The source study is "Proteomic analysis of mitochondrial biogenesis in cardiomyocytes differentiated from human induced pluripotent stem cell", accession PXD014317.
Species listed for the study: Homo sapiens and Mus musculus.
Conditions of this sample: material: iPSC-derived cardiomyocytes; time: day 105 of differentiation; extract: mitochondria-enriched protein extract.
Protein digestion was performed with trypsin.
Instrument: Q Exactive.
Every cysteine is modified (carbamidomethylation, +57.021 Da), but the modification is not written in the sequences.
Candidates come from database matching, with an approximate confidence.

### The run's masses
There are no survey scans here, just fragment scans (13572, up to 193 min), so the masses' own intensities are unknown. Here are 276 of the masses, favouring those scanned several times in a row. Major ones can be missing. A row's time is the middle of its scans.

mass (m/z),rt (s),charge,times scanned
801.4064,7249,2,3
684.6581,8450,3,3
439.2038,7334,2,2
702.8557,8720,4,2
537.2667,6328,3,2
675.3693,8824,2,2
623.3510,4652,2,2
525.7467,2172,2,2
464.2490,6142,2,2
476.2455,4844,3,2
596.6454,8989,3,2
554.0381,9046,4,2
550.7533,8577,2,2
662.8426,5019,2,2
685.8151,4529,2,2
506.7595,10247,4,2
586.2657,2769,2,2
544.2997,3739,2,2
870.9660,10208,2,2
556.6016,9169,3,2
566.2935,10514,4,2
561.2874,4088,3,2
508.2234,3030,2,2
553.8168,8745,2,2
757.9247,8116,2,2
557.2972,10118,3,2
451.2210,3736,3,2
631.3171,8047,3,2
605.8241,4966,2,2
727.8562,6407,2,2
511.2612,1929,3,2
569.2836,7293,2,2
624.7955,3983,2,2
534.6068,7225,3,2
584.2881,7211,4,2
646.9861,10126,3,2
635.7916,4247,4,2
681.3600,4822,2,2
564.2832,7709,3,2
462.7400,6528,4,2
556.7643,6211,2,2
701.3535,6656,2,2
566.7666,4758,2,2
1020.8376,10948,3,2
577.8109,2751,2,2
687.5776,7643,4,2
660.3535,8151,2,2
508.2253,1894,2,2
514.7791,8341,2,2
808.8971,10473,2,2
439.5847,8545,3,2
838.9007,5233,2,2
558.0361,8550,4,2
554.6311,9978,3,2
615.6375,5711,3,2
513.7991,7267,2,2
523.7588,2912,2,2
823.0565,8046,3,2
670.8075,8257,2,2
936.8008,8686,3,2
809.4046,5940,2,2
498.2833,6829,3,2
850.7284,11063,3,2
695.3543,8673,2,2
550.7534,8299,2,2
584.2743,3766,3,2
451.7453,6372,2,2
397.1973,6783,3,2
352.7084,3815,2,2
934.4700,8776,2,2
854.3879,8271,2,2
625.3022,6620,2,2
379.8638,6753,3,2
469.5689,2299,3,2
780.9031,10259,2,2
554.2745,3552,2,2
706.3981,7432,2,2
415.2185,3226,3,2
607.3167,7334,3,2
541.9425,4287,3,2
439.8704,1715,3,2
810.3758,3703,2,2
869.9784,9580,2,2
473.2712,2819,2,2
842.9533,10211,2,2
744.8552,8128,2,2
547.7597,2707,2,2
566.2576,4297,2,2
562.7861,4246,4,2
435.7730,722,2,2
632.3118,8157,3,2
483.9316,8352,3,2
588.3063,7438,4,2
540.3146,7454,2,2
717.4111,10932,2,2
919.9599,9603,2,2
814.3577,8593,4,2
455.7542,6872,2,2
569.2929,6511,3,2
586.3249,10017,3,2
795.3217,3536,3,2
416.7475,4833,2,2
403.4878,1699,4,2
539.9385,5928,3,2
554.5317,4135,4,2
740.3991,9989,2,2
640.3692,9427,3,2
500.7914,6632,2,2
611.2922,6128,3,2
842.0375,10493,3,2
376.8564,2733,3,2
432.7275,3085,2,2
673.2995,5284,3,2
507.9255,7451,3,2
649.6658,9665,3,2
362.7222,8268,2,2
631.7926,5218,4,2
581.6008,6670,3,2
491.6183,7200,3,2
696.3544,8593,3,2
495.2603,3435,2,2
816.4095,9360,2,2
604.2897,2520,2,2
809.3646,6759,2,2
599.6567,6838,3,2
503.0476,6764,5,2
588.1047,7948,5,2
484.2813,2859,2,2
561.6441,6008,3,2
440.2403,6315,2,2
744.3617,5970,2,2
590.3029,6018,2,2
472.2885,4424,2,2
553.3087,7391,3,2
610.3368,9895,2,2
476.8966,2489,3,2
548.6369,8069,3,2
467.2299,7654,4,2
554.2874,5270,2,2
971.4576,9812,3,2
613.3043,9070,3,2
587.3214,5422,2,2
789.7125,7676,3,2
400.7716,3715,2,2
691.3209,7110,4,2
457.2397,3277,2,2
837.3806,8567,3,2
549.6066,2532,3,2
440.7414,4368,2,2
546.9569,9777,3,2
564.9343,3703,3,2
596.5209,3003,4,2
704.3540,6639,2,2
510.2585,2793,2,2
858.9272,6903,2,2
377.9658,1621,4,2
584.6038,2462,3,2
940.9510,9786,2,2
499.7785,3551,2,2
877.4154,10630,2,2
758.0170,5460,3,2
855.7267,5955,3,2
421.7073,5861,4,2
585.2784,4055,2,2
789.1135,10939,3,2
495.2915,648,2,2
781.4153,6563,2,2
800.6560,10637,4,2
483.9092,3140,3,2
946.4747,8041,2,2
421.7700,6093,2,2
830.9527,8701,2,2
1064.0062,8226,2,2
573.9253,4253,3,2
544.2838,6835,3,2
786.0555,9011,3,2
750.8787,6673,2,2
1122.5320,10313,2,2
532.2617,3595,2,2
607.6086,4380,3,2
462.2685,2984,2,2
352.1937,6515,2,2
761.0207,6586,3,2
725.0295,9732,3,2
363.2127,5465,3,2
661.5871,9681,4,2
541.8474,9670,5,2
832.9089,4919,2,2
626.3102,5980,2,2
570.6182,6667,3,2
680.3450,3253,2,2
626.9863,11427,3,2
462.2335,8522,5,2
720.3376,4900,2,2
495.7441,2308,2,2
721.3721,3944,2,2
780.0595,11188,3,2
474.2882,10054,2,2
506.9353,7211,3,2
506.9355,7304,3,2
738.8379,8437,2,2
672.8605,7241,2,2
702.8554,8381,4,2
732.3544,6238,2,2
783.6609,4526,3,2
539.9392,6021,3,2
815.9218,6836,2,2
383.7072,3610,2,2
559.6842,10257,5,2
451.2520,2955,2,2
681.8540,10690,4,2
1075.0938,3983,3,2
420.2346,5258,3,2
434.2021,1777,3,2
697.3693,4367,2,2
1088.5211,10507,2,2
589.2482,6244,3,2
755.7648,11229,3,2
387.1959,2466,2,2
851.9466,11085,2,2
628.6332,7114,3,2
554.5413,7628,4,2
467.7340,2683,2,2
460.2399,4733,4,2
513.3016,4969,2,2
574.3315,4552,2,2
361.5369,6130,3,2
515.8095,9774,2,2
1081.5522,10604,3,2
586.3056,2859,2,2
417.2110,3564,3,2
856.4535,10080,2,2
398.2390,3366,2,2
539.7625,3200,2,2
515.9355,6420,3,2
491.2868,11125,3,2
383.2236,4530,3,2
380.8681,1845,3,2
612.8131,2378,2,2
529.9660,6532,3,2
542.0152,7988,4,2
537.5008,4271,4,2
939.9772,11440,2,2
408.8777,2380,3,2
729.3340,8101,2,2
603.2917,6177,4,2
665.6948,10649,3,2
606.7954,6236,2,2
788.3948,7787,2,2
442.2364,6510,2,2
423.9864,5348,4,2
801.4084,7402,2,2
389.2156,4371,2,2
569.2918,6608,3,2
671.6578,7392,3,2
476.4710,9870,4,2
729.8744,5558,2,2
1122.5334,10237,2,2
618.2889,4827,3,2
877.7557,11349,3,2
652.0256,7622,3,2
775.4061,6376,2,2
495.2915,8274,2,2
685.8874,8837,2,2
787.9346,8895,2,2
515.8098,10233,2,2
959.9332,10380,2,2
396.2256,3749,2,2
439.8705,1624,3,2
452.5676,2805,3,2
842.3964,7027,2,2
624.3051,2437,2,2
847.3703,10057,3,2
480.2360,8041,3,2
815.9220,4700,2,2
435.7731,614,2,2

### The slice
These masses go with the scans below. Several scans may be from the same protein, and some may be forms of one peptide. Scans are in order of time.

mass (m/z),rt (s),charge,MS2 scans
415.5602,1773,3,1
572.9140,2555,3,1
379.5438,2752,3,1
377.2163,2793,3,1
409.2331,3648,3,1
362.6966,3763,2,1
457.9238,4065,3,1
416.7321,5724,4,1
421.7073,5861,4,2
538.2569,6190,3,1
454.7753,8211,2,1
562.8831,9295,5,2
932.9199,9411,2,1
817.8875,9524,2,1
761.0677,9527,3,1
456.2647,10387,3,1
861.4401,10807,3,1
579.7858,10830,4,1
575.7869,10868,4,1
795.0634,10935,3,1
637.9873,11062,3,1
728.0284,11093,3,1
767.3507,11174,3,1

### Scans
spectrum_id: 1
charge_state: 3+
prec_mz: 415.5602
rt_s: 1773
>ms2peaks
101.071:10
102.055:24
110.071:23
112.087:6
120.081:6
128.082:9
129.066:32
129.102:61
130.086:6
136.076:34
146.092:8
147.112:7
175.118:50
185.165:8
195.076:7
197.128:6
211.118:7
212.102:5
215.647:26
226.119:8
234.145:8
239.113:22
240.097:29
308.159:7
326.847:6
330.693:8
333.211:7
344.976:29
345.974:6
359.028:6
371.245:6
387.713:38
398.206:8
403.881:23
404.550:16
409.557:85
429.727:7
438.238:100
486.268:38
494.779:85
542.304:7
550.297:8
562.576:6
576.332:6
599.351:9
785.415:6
Sequences that fit:
1. QQLTNTEVRR (99%)
Fragment assignments: 438.238 (y7²⁺), 409.557 (precursor-H2O³⁺), 494.779 (y8²⁺), 175.118 (y1), 486.268 (y8-NH3²⁺), 387.713 (y6²⁺), 240.097 (b2-NH3), 215.647 (y3²⁺), 102.055 (immonium E), 239.113 (b2-H2O), 101.071 (a1), 330.693 (y5²⁺), 550.297 (y9-NH3²⁺), 429.727 (y7-NH3²⁺), 542.304 (y4-NH3), 112.087 (immonium R-NH3)

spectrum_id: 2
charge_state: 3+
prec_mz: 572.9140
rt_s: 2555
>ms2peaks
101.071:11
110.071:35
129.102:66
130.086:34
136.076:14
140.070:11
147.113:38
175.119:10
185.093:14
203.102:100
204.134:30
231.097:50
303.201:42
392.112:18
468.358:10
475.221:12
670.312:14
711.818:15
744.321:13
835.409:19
Sequences that fit:
1. TEM[+15.9949]EDLM[+15.9949]SSKDDVGK (90%)
Fragment assignments: 203.102 (a2), 129.102 (y1-H2O), 231.097 (b2), 303.201 (y3), 147.113 (y1), 130.086 (y1-NH3), 204.134 (y2), 835.409 (y8), 392.112 (int(M[+15.9949]ED)), 670.312 (y12²⁺)

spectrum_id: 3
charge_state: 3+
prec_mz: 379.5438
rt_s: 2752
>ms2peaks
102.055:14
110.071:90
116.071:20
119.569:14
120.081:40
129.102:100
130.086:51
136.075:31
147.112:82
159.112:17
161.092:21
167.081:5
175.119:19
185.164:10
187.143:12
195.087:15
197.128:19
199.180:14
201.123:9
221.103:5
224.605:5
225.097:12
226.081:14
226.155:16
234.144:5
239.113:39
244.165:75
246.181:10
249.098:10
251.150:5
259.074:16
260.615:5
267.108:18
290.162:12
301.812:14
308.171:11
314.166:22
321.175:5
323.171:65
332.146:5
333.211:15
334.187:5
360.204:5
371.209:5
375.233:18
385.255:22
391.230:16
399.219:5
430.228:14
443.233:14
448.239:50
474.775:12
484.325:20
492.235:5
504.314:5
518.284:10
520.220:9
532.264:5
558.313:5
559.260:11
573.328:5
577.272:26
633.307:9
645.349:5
Sequences that fit:
1. TSHGHLIFPK (99%)
Fragment assignments: 129.102 (y1-H2O), 110.071 (immonium H), 147.112 (y1), 244.165 (y2), 130.086 (y1-NH3), 120.081 (immonium F), 161.092 (a2), 391.230 (y3), 226.155 (y2-H2O), 474.775 (y8²⁺), 308.171 (int(GHL)), 518.284 (y9²⁺), 633.307 (b6), 520.220 (b5), 332.146 (int(HGH)), 260.615 (b5²⁺), 504.314 (y4)

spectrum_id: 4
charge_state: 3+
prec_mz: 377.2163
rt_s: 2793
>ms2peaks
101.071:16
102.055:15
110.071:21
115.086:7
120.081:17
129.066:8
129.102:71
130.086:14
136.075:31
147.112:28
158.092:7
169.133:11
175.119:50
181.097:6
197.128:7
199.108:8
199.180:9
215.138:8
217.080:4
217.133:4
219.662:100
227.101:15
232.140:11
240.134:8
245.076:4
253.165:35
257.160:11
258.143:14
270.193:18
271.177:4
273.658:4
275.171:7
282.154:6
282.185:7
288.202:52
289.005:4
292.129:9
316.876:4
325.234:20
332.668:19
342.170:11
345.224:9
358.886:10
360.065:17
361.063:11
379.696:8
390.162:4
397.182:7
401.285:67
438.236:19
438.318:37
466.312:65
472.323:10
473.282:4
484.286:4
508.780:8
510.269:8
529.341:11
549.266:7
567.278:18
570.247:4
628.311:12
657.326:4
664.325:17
Sequences that fit:
1. IRPVPEYQK (99%)
Fragment assignments: 129.102 (y1-H2O), 466.312 (b4), 175.119 (b3-H2O²⁺), 438.318 (a4), 253.165 (b2-NH3), 136.075 (immonium Y), 147.112 (y1), 332.668 (y5²⁺), 438.236 (y3), 270.193 (b2), 567.278 (y4), 664.325 (y5), 101.071 (immonium Q), 102.055 (immonium E), 130.086 (y1-NH3), 258.143 (y2-NH3), 257.160 (y2-H2O), 508.780 (y8²⁺), 275.171 (y2), 549.266 (y4-H2O), 282.185 (b5²⁺), 390.162 (int(PEY))

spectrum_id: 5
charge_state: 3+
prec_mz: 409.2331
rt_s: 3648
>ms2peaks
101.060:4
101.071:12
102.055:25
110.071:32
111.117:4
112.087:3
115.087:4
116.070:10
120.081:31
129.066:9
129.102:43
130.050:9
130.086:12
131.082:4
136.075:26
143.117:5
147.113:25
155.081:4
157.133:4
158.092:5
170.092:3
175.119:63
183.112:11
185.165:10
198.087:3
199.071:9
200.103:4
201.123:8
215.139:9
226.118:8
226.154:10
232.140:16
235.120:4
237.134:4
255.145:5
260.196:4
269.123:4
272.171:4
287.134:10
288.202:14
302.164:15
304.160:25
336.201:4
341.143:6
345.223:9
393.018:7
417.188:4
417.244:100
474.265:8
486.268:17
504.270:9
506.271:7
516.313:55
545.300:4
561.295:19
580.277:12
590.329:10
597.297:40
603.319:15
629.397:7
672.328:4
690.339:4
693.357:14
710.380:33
Sequences that fit:
1. KPQDQLVIER (99%)
Fragment assignments: 417.244 (y3), 175.119 (y1), 516.313 (y4), 597.297 (b5), 710.380 (b6), 102.055 (immonium E), 304.160 (y2), 693.357 (b6-NH3), 101.071 (immonium Q), 287.134 (y2-NH3), 226.154 (b2), 226.118 (b4-H2O²⁺), 629.397 (y5), 341.143 (int(PQD)), 158.092 (y1-NH3), 336.201 (b3-H2O), 112.087 (immonium R-NH3)

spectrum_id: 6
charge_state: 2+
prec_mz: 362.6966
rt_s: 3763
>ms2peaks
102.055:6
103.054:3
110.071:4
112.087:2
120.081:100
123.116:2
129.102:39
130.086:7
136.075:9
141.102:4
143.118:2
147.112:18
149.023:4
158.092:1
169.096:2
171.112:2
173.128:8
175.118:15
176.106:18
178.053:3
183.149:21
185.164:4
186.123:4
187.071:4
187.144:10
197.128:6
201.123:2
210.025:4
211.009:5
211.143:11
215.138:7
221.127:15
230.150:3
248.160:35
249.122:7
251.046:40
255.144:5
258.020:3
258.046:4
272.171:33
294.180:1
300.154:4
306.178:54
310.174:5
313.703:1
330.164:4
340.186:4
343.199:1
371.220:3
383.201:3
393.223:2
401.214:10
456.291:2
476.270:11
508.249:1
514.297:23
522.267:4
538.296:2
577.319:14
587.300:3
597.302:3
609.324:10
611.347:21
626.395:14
Sequences that fit: no peptide assigned

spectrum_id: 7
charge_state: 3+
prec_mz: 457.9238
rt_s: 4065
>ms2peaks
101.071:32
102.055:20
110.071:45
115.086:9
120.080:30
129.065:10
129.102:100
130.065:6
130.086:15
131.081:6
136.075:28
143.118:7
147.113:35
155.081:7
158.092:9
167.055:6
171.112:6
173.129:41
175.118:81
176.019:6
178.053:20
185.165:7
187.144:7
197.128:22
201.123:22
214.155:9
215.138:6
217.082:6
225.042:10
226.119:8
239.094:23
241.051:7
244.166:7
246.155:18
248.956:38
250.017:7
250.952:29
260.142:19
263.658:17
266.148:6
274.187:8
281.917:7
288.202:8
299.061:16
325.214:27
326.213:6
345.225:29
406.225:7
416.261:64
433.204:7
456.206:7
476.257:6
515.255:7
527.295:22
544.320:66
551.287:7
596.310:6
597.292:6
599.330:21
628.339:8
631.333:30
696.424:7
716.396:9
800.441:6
Sequences that fit:
1. QIKDETLQAAVR (90%)
Fragment assignments: 175.118 (y1), 544.320 (y5), 416.261 (y4), 101.071 (a1), 345.225 (y3), 527.295 (y5-NH3), 599.330 (b11²⁺), 102.055 (immonium E), 214.155 (a2), 158.092 (y1-NH3), 274.187 (y2), 596.310 (b5-H2O), 597.292 (b5-NH3)

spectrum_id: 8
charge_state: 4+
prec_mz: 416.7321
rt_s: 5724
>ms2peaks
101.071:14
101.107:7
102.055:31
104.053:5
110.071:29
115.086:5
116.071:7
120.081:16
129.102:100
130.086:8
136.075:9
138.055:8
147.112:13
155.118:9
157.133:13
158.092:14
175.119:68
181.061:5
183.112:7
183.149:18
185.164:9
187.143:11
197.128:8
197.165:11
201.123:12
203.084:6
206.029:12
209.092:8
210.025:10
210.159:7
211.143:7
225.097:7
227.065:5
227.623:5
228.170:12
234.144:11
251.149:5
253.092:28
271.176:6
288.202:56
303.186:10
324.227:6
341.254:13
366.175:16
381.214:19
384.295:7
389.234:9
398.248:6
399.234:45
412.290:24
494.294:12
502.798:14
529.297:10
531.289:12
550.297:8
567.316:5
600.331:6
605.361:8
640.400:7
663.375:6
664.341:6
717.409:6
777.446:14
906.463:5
Sequences that fit:
1. KVLAIDHLNEDQLR (99%)
Fragment assignments: 175.119 (y1), 288.202 (y2), 399.234 (y3-NH3), 102.055 (immonium E), 110.071 (immonium H), 412.290 (b4), 366.175 (int(IDH)), 502.798 (b9²⁺), 101.071 (immonium Q), 158.092 (y1-NH3), 341.254 (b3), 531.289 (y4), 228.170 (b2), 389.234 (b7²⁺), 101.107 (a1), 210.159 (b2-H2O), 640.400 (b6), 211.143 (b2-NH3), 384.295 (a4), 398.248 (y3-H2O), 271.176 (y2-NH3), 324.227 (b3-NH3), 567.316 (b10²⁺)

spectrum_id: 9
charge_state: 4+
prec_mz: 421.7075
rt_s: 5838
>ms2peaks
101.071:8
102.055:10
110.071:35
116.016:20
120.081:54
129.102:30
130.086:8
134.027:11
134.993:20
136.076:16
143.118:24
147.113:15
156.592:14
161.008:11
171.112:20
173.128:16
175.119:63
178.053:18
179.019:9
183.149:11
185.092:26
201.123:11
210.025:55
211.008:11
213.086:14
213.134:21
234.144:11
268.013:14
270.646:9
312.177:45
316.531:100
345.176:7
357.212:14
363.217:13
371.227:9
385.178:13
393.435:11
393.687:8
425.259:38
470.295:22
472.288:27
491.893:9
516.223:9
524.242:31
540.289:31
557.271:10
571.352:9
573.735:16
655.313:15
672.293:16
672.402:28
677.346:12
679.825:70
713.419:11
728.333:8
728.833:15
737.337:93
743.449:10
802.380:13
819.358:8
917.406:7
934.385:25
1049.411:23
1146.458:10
Sequences that fit:
1. IPDGERVDFDDIHR (99%)
Fragment assignments: 737.337 (y12²⁺), 679.825 (y11²⁺), 175.119 (y1), 120.081 (immonium F), 312.177 (y2), 425.259 (y3), 110.071 (immonium H), 540.289 (y4), 524.242 (y13³⁺), 185.092 (int(PD-CO)), 213.134 (y3²⁺), 655.313 (y5), 156.592 (y2²⁺), 213.086 (int(PD)), 802.380 (y6), 393.435 (y13⁴⁺), 183.149 (a2), 102.055 (immonium E), 270.646 (y4²⁺), 491.893 (y12³⁺), 393.687 (y13⁴⁺ iso1), 728.333 (y12-H2O²⁺), 917.406 (y7)

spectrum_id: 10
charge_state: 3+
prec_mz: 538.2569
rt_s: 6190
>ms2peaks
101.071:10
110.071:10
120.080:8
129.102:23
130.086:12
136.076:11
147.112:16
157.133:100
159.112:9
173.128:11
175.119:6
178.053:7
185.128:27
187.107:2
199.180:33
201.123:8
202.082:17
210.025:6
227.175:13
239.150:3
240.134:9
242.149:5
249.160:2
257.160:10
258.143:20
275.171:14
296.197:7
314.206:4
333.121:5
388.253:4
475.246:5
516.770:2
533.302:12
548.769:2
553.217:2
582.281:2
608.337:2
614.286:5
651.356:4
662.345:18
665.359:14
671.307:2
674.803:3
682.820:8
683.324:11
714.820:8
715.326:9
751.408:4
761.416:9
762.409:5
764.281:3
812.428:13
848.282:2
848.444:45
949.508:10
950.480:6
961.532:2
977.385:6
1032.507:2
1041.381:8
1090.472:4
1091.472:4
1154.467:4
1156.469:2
Sequences that fit:
1. ALSNMM[+15.9949]HFGGYIQK (75%)
2. ALSNM[+15.9949]MHFGGYIQK (25%)
Localization is not certain.
Fragment assignments for the first candidate: 157.133 (a2), 185.128 (b2), 129.102 (y1-H2O), 258.143 (y2-NH3), 202.082 (int(SN)), 147.112 (y1), 665.359 (y6), 275.171 (y2), 812.428 (y7), 130.086 (y1-NH3), 173.128 (int(LS-CO)), 136.076 (immonium Y), 683.324 (y12-CH4SO²⁺ iso1), 101.071 (immonium Q), 257.160 (y2-H2O), 110.071 (immonium H), 715.326 (y12²⁺ iso1), 714.820 (y12²⁺), 120.080 (immonium F), 201.123 (int(LS)), 682.820 (y12-CH4SO²⁺), 475.246 (y8²⁺), 242.149 (int(IQ)), 333.121 (int(SNM)), 614.286 (y10²⁺), 388.253 (y3), 582.281 (y10-CH4SO²⁺), 671.307 (y11²⁺), 608.337 (y5), 548.769 (y9²⁺)

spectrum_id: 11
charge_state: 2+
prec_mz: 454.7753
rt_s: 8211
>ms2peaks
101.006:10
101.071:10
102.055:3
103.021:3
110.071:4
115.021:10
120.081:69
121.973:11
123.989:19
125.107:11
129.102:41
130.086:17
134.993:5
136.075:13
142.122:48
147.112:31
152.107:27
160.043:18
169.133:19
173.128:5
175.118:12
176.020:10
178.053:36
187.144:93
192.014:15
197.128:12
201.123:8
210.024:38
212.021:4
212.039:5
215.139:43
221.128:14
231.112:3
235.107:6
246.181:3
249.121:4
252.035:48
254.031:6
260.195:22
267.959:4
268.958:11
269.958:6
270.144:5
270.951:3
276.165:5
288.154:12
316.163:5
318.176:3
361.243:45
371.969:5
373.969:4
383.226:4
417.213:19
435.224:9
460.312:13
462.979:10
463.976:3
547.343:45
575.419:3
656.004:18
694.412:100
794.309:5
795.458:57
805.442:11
Sequences that fit:
1. LTFSVTLK (99%)
Fragment assignments: 694.412 (y6), 187.144 (a2), 120.081 (immonium F), 795.458 (y7), 547.343 (y5), 361.243 (y3), 215.139 (b2), 129.102 (y1-H2O), 147.112 (y1), 260.195 (y2), 130.086 (y1-NH3), 221.128 (int(TF-CO)), 460.312 (y4), 197.128 (b2-H2O), 288.154 (int(SVT)), 435.224 (int(TFSV)), 201.123 (int(VT)), 235.107 (int(FS)), 173.128 (int(VT-CO)), 270.144 (int(SVT-H2O)), 249.121 (int(TF)), 231.112 (int(TF-H2O))

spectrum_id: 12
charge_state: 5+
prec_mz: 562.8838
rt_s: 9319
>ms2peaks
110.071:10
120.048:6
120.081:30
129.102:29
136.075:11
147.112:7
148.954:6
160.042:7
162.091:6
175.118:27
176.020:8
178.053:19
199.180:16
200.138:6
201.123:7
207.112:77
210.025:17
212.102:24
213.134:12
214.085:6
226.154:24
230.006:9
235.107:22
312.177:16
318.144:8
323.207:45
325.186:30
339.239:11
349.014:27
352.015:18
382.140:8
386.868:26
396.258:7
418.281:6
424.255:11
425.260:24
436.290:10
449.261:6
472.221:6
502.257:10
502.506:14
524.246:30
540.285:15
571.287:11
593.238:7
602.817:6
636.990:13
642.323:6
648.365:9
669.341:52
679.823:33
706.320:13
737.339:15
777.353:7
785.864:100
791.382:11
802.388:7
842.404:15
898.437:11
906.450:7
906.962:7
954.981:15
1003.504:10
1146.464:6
Relative to scan 9, this peptide measures about 1126.58 Da heavier. Recurring here: scan 9's y2, y3, y3²⁺, y4, y6, y11²⁺, y12²⁺ and y13³⁺.
Sequences that fit:
1. SFM[+15.9949]PNLVPPKIPDGERVDFDDIHR (99%)
Fragment assignments: 785.864 (y13²⁺), 207.112 (a2), 669.341 (y17³⁺), 323.207 (int(PPK)), 679.823 (y11²⁺), 524.246 (y13³⁺), 325.186 (int(PNL)), 120.081 (immonium F), 175.118 (y1), 425.260 (y3), 226.154 (int(PK)), 212.102 (int(PN)), 235.107 (b2), 312.177 (y2), 540.285 (y4), 737.339 (y12²⁺), 954.981 (y16²⁺), 842.404 (y14²⁺), 706.320 (b6), 636.990 (y16³⁺), 213.134 (y3²⁺), 424.255 (int(PNLV)), 339.239 (int(PKI)), 110.071 (immonium H), 436.290 (int(PPKI)), 1003.504 (y17²⁺), 648.365 (int(PPKIPD)), 382.140 (b3), 318.144 (b3-CH4SO), 777.353 (y13-NH3²⁺), 802.388 (y6), 906.450 (y15²⁺), 593.238 (b5), 642.323 (b6-CH4SO), 472.221 (int(M[+15.9949]PNL))

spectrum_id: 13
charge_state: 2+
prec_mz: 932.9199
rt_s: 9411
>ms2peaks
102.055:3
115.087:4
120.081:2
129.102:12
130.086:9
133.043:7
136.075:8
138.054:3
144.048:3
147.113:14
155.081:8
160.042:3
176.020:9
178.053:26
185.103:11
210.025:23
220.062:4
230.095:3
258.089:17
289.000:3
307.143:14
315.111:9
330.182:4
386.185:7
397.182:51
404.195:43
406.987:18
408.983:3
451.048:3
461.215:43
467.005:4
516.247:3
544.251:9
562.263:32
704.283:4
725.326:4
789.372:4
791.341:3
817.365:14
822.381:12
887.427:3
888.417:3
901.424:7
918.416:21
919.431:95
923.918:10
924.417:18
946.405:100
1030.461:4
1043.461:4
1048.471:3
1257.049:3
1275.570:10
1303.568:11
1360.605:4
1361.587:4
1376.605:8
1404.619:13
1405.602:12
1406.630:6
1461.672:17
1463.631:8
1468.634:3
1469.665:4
Sequences that fit:
1. EKEISDDEAEEEKGEK (50%)
2. KEEISDDEAEEEKGEK (10%)
The order of two neighbouring residues is in doubt.
Fragment assignments for the first candidate: 946.405 (b8), 919.431 (y8), 924.417 (precursor-NH3²⁺), 817.365 (b7), 147.113 (y1), 129.102 (y1-H2O), 923.918 (precursor-H2O²⁺), 130.086 (y1-NH3), 901.424 (y8-H2O), 1030.461 (y9-H2O), 1048.471 (y9), 102.055 (a1)

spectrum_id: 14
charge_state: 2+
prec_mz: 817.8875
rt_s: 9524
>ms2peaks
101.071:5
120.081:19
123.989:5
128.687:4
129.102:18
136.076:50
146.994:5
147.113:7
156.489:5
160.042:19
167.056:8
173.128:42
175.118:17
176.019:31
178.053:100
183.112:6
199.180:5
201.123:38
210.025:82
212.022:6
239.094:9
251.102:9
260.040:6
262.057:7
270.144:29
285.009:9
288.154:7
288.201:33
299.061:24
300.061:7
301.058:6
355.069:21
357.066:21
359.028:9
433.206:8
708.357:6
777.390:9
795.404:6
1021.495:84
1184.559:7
Sequences that fit:
1. SISYYPESASFDLR (99%)
Fragment assignments: 1021.495 (y9), 136.076 (immonium Y), 173.128 (a2), 201.123 (b2), 288.201 (y2), 270.144 (b3-H2O), 120.081 (immonium F), 175.118 (y1), 777.390 (y7-H2O), 251.102 (int(SY)), 433.206 (b4-H2O), 288.154 (b3), 1184.559 (y10), 795.404 (y7), 708.357 (y6), 183.112 (b2-H2O)

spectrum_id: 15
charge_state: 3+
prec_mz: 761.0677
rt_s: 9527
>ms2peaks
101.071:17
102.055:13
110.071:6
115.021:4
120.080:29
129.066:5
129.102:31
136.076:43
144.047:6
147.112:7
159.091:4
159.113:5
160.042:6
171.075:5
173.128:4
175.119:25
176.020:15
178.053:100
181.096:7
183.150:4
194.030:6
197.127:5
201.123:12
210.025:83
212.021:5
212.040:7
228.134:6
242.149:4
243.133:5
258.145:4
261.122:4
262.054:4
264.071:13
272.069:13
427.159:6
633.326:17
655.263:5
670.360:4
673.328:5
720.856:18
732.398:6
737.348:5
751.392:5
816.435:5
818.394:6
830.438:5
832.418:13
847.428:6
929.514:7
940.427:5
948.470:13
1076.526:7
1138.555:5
Sequences that fit:
1. KAAQLGFGGVYIQTDVGGSGLSR (90%)
Fragment assignments: 136.076 (immonium Y), 120.080 (immonium F), 175.119 (y1), 633.326 (y7), 101.071 (immonium Q), 948.470 (y10), 929.514 (b10), 1076.526 (y11), 847.428 (y9), 732.398 (y8), 830.438 (b9), 816.435 (b16-NH3²⁺), 258.145 (int(SGL))

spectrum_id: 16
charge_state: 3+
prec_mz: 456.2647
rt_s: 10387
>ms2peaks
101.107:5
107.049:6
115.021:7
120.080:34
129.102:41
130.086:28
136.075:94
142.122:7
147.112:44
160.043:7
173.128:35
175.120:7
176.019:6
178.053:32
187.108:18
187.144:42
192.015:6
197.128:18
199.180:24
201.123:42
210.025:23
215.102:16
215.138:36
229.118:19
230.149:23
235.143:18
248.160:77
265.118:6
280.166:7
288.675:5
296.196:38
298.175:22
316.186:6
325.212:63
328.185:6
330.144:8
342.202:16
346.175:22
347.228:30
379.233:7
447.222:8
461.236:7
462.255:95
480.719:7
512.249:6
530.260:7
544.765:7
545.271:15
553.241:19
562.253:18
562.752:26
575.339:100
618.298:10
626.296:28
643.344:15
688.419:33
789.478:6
Sequences that fit:
1. LTVYTTLIDVTK (99%)
Fragment assignments: 575.339 (y5), 462.255 (y4), 136.075 (immonium Y), 248.160 (y2), 147.112 (y1), 201.123 (int(TV)), 187.144 (a2), 129.102 (y1-H2O), 296.196 (b3-H2O), 215.138 (b2), 173.128 (int(TV-CO)), 688.419 (y6), 347.228 (y3), 130.086 (y1-NH3), 230.149 (y2-H2O), 298.175 (int(TTL-H2O)), 229.118 (int(ID)), 187.108 (int(DV-CO)), 197.128 (b2-H2O), 215.102 (int(DV)), 342.202 (int(LID)), 265.118 (int(YT)), 328.185 (int(IDV)), 316.186 (int(TTL)), 101.107 (immonium K)

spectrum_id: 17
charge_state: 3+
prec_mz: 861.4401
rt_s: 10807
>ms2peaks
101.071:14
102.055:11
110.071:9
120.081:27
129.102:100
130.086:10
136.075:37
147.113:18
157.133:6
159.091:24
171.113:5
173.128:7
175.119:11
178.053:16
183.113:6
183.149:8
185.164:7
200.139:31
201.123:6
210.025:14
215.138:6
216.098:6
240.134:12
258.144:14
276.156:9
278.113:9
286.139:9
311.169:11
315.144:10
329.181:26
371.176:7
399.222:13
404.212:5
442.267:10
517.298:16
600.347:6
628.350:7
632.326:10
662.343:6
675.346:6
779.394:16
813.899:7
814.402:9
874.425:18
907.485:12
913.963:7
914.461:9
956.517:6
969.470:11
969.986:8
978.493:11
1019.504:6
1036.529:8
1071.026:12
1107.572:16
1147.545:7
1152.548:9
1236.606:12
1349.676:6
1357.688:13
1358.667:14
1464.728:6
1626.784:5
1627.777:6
Sequences that fit:
1. AKELWQSIYNLEAEKFDLQEK (99%)
Fragment assignments: 129.102 (y1-H2O), 136.075 (immonium Y), 200.139 (b2), 120.081 (immonium F), 329.181 (b3), 159.091 (immonium W), 147.113 (y1), 517.298 (y4), 1107.572 (y9), 779.394 (y6), 258.144 (y2-H2O), 101.071 (immonium Q), 1236.606 (y10), 1071.026 (y17²⁺), 907.485 (y7), 311.169 (b3-H2O), 969.470 (y16-NH3²⁺), 102.055 (immonium E), 130.086 (y1-NH3), 442.267 (b4), 632.326 (y5), 315.144 (int(WQ)), 276.156 (y2), 814.402 (y13²⁺ iso1), 914.461 (y15²⁺ iso1), 278.113 (int(YN)), 1036.529 (y8), 628.350 (b5), 173.128 (int(SI-CO)), 913.963 (y15²⁺), 813.899 (y13²⁺), 956.517 (b8), 1627.777 (y13 iso1), 1349.676 (y11), 183.113 (b2-NH3), 201.123 (int(SI)), 1019.504 (y8-NH3), 216.098 (int(QS)), 600.347 (a5), 675.346 (y11²⁺), 404.212 (y3), 1626.784 (y13)

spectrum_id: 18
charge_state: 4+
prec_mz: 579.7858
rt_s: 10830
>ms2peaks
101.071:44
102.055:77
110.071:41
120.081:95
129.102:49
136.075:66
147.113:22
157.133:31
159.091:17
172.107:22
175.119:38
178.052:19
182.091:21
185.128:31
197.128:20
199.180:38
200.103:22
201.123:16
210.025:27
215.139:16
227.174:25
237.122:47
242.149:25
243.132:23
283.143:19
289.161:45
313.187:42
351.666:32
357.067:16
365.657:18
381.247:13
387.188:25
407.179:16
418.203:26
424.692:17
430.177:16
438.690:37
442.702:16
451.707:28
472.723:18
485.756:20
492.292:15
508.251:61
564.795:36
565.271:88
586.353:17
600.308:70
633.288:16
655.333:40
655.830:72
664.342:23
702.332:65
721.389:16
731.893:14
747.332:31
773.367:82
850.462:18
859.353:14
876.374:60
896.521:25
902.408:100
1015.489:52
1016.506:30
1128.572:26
Sequences that fit:
1. M[+15.9949]EKDLNELQALIEAHFENR (99%)
Fragment assignments: 902.408 (y7), 120.081 (immonium F), 565.271 (y4), 773.367 (y6), 102.055 (immonium E), 655.830 (y11-NH3²⁺), 600.308 (y10²⁺), 702.332 (y5), 508.251 (y8²⁺), 876.374 (b7), 1015.489 (y8), 289.161 (y2), 101.071 (immonium Q), 313.187 (int(LQA)), 110.071 (immonium H), 655.333 (y11-H2O²⁺), 199.180 (int(LI-CO)), 175.119 (y1), 438.690 (b7²⁺), 564.795 (y9²⁺), 351.666 (y5²⁺), 747.332 (b6), 157.133 (int(AL-CO)), 185.128 (int(AL)), 451.707 (y7²⁺), 1128.572 (y9), 418.203 (y3), 227.174 (int(LI)), 387.188 (y6²⁺), 242.149 (int(LQ)), 664.342 (y11²⁺), 243.132 (int(EL)), 172.107 (int(QA-CO)), 200.103 (int(QA)), 283.143 (y4²⁺), 365.657 (b6-NH3²⁺), 633.288 (b5), 430.177 (b7-NH3²⁺), 442.702 (y7-H2O²⁺), 215.139 (int(EL-CO)), 859.353 (b7-NH3)

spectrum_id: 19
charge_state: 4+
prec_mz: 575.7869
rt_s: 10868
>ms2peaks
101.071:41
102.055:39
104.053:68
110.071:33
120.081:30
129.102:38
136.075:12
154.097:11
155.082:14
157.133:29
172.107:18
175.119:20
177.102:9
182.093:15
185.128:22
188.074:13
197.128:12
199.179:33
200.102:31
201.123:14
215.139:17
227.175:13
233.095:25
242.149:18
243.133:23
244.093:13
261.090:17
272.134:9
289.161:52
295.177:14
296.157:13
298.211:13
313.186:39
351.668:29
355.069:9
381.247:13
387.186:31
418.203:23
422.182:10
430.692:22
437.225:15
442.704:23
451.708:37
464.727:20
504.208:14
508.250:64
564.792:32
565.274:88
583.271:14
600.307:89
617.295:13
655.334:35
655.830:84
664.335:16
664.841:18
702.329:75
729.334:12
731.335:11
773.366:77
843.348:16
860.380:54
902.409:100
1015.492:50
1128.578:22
Compared with scan 18, this peptide measures about 16.00 Da lighter. Recurring here: that scan's y7, y7²⁺, y8, y8²⁺, y9, y9²⁺, y10²⁺ and y11²⁺. Moved by the same mass, divided by the ion's charge: scan 18's b5 to 617.295, b6 to 731.335, b7 to 860.380, b7²⁺ to 430.692.
Sequences that fit:
1. MEKDLNELQALIEAHFENR (99%)
Fragment assignments: 902.409 (y7), 600.307 (y10²⁺), 565.274 (y4), 655.830 (y11-NH3²⁺), 773.366 (y6), 702.329 (y5), 104.053 (immonium M), 508.250 (y8²⁺), 860.380 (b7), 289.161 (y2), 1015.492 (y8), 101.071 (immonium Q), 102.055 (immonium E), 313.186 (int(LQA)), 451.708 (y7²⁺), 655.334 (y11-H2O²⁺), 199.179 (int(LI-CO)), 110.071 (immonium H), 564.792 (y9²⁺), 200.102 (int(QA)), 387.186 (y6²⁺), 120.081 (immonium F), 157.133 (int(AL-CO)), 351.668 (y5²⁺), 233.095 (a2), 442.704 (y7-H2O²⁺), 418.203 (y3), 243.133 (int(EL)), 1128.578 (y9), 185.128 (int(AL)), 430.692 (b7²⁺), 175.119 (y1), 242.149 (int(LQ)), 172.107 (int(QA-CO)), 664.841 (y11²⁺ iso1), 215.139 (int(EL-CO)), 261.090 (b2), 843.348 (b7-NH3), 664.335 (y11²⁺), 504.208 (b4), 298.211 (int(ALI)), 617.295 (b5), 227.175 (int(LI)), 244.093 (b4-NH3²⁺), 731.335 (b6), 422.182 (b7-NH3²⁺), 272.134 (y2-NH3)

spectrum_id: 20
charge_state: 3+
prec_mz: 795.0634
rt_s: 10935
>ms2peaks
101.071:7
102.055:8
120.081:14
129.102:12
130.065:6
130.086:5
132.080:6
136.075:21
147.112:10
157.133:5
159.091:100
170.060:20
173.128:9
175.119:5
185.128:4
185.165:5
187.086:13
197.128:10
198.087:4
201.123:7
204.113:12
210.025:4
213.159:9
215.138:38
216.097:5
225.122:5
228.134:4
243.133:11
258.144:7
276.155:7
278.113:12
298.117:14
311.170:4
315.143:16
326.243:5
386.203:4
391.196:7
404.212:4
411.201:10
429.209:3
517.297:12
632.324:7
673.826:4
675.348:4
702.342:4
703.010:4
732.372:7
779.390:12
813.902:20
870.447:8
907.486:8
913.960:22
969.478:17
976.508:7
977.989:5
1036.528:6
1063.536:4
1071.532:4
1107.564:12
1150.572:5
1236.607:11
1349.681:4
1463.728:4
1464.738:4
Relative to scan 17, this peptide measures about 199.13 Da lighter. Shared peaks include that scan's y7, y8, y9, y10, y11, y11²⁺, y13²⁺ and y15²⁺. Shifted by that mass: scan 17's b4 to 243.133 (b2 here), b5 to 429.209 (b3 here).
Sequences that fit:
1. ELWQSIYNLEAEKFDLQEK (99%)
Fragment assignments: 159.091 (immonium W), 215.138 (a2), 913.960 (y15²⁺), 136.075 (immonium Y), 813.902 (y13²⁺), 969.478 (y16-NH3²⁺), 315.143 (int(WQ)), 120.081 (immonium F), 129.102 (y1-H2O), 1107.564 (y9), 278.113 (int(YN)), 779.390 (y6), 517.297 (y4), 243.133 (b2), 1236.607 (y10), 147.112 (y1), 411.201 (b3-H2O), 173.128 (int(SI-CO)), 907.486 (y7), 870.447 (y14²⁺), 102.055 (a1), 276.155 (y2), 101.071 (immonium Q), 732.372 (y12²⁺), 201.123 (int(SI)), 632.324 (y5), 258.144 (y2-H2O), 391.196 (int(IYN)), 1036.528 (y8), 977.989 (y16²⁺), 130.086 (y1-NH3), 216.097 (int(QS)), 225.122 (b2-H2O), 1349.681 (y11), 675.348 (y11²⁺), 1464.738 (y12 iso1), 1463.728 (y12), 228.134 (int(NL)), 198.087 (int(QS-H2O)), 404.212 (y3), 386.203 (y3-H2O), 429.209 (b3)

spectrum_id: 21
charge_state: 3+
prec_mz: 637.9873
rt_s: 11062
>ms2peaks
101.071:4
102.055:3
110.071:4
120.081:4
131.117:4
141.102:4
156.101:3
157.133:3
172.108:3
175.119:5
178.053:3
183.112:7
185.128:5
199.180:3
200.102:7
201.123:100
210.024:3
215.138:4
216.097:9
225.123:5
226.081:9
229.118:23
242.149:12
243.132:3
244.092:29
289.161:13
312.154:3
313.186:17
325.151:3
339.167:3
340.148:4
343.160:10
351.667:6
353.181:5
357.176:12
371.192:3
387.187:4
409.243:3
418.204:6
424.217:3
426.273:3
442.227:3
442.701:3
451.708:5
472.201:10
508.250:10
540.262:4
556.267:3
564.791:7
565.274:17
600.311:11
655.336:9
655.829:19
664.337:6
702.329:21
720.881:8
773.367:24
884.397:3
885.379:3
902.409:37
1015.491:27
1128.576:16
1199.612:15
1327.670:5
Compared with scan 19, this peptide measures about 388.18 Da lighter. Shared peaks include scan 19's y7, y7²⁺, y8, y8²⁺, y9, y9²⁺, y10²⁺ and y11²⁺. Shifted by that mass: scan 19's b5 to 229.118 (b2 here), b6 to 343.160 (b3 here), b7 to 472.201 (b4 here).
Sequences that fit:
1. DLNELQALIEAHFENR (99%)
Fragment assignments: 201.123 (a2), 902.409 (y7), 244.092 (int(NE)), 1015.491 (y8), 773.367 (y6), 229.118 (b2), 702.329 (y5), 655.829 (y11-NH3²⁺), 565.274 (y4), 313.186 (int(LQA)), 1128.576 (y9), 1199.612 (y10), 289.161 (y2), 357.176 (int(LNE)), 242.149 (int(LQ)), 600.311 (y10²⁺), 508.250 (y8²⁺), 343.160 (b3), 472.201 (b4), 216.097 (int(NE-CO)), 226.081 (int(NE-H2O)), 655.336 (y11-H2O²⁺), 720.881 (y12²⁺), 564.791 (y9²⁺), 200.102 (int(QA)), 351.667 (y5²⁺), 664.337 (y11²⁺), 418.204 (y3), 451.708 (y7²⁺), 353.181 (int(ELQ-H2O)), 175.119 (y1), 1327.670 (y11), 225.123 (int(EL-H2O)), 185.128 (int(AL)), 101.071 (immonium Q), 215.138 (int(EL-CO)), 110.071 (immonium H), 120.081 (immonium F), 387.187 (y6²⁺), 157.133 (int(AL-CO)), 426.273 (int(LQAL)), 102.055 (immonium E), 884.397 (y7-H2O), 442.227 (int(ELQA)), 885.379 (y7-NH3), 442.701 (y7-H2O²⁺), 339.167 (int(LNE-H2O)), 172.108 (int(QA-CO)), 371.192 (int(ELQ)), 325.151 (b3-H2O), 243.132 (int(EL))

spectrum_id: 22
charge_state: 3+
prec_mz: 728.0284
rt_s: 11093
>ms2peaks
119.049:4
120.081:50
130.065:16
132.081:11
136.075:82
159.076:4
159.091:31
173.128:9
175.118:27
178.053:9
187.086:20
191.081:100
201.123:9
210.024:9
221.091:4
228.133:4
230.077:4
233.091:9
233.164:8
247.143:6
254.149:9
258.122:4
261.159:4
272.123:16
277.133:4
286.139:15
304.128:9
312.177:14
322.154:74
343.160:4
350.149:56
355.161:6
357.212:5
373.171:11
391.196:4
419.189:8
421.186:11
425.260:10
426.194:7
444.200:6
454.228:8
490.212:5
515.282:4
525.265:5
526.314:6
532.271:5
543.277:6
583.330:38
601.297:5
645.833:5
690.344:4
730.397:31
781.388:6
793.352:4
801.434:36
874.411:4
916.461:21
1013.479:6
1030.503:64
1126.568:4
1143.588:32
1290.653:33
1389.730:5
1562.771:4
Sequences that fit: unidentified

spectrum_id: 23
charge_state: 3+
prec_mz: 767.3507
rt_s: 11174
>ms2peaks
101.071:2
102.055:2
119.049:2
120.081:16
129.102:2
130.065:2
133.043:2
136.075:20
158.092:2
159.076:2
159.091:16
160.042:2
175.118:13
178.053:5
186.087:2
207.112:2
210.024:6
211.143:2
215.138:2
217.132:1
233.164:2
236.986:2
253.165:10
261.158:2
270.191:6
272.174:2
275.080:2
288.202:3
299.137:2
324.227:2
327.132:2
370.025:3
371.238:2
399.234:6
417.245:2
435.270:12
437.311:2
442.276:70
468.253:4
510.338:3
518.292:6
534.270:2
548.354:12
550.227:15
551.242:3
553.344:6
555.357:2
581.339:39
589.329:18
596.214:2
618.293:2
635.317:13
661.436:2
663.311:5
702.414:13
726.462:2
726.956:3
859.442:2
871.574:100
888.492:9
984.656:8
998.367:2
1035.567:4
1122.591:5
Sequences that fit:
1. GTCNYYANAYSFWLATIER (98%)
Fragment assignments: 136.075 (immonium Y), 589.329 (y5), 120.081 (immonium F), 159.091 (immonium W), 702.414 (y6), 175.118 (y1), 888.492 (y7), 399.234 (y3-H2O), 518.292 (y4), 1122.591 (y9), 1035.567 (y8), 133.043 (immonium C(cam)), 998.367 (b9-NH3), 102.055 (immonium E), 596.214 (b5), 159.076 (b2), 417.245 (y3), 158.092 (y1-NH3), 534.270 (int(SFWL))

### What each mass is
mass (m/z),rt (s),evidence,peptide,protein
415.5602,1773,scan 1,QQLTNTEVRR,OPA1
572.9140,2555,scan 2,TEM[+15.9949]EDLM[+15.9949]SSKDDVGK,MYH9
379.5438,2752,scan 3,TSHGHLIFPK,ITGA2
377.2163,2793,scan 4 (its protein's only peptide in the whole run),IRPVPEYQK,AGPS (rests on one peptide)
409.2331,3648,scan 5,KPQDQLVIER,LMO7
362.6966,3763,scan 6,unknown,-
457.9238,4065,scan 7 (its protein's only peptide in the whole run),QIKDETLQAAVR,PNPLA8 (rests on one peptide)
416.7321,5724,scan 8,KVLAIDHLNEDQLR,TNNT2
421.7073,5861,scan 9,IPDGERVDFDDIHR,TNNT2
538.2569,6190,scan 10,ALSNMM[+15.9949]HFGGYIQK (site uncertain),TNNT2
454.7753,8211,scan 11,LTFSVTLK,ITGA2
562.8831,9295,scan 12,SFM[+15.9949]PNLVPPKIPDGERVDFDDIHR,TNNT2
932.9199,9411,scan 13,EKEISDDEAEEEKGEK (uncertain),"HSP90AB1, if the peptide is right"
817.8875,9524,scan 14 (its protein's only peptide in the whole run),SISYYPESASFDLR,ATP1B4 (rests on one peptide)
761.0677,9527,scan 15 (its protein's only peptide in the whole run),KAAQLGFGGVYIQTDVGGSGLSR,ACAD8 (rests on one peptide)
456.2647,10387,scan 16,LTVYTTLIDVTK,ASAH1
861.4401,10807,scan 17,AKELWQSIYNLEAEKFDLQEK,TNNT2
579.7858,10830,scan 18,M[+15.9949]EKDLNELQALIEAHFENR,TNNT2
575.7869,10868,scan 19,MEKDLNELQALIEAHFENR,TNNT2
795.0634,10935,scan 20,ELWQSIYNLEAEKFDLQEK,TNNT2
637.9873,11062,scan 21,DLNELQALIEAHFENR,TNNT2
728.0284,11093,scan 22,unknown,-
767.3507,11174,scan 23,GTCNYYANAYSFWLATIER,COL4A1

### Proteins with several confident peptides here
- Scans 3 and 11: 2 peptides of Integrin alpha-2 (ITGA2, P17301). These scans cover residues 412-421 and 823-830 of its 1181 residues.
- Scans 8, 9, 10, 12, 17, 18, 19, 20 and 21: 8 peptides of Troponin T, cardiac muscle (TNNT2, P45379). These scans cover residues 79-102, 105-123, 187-200, 227-240 and 243-263 of its 298 residues.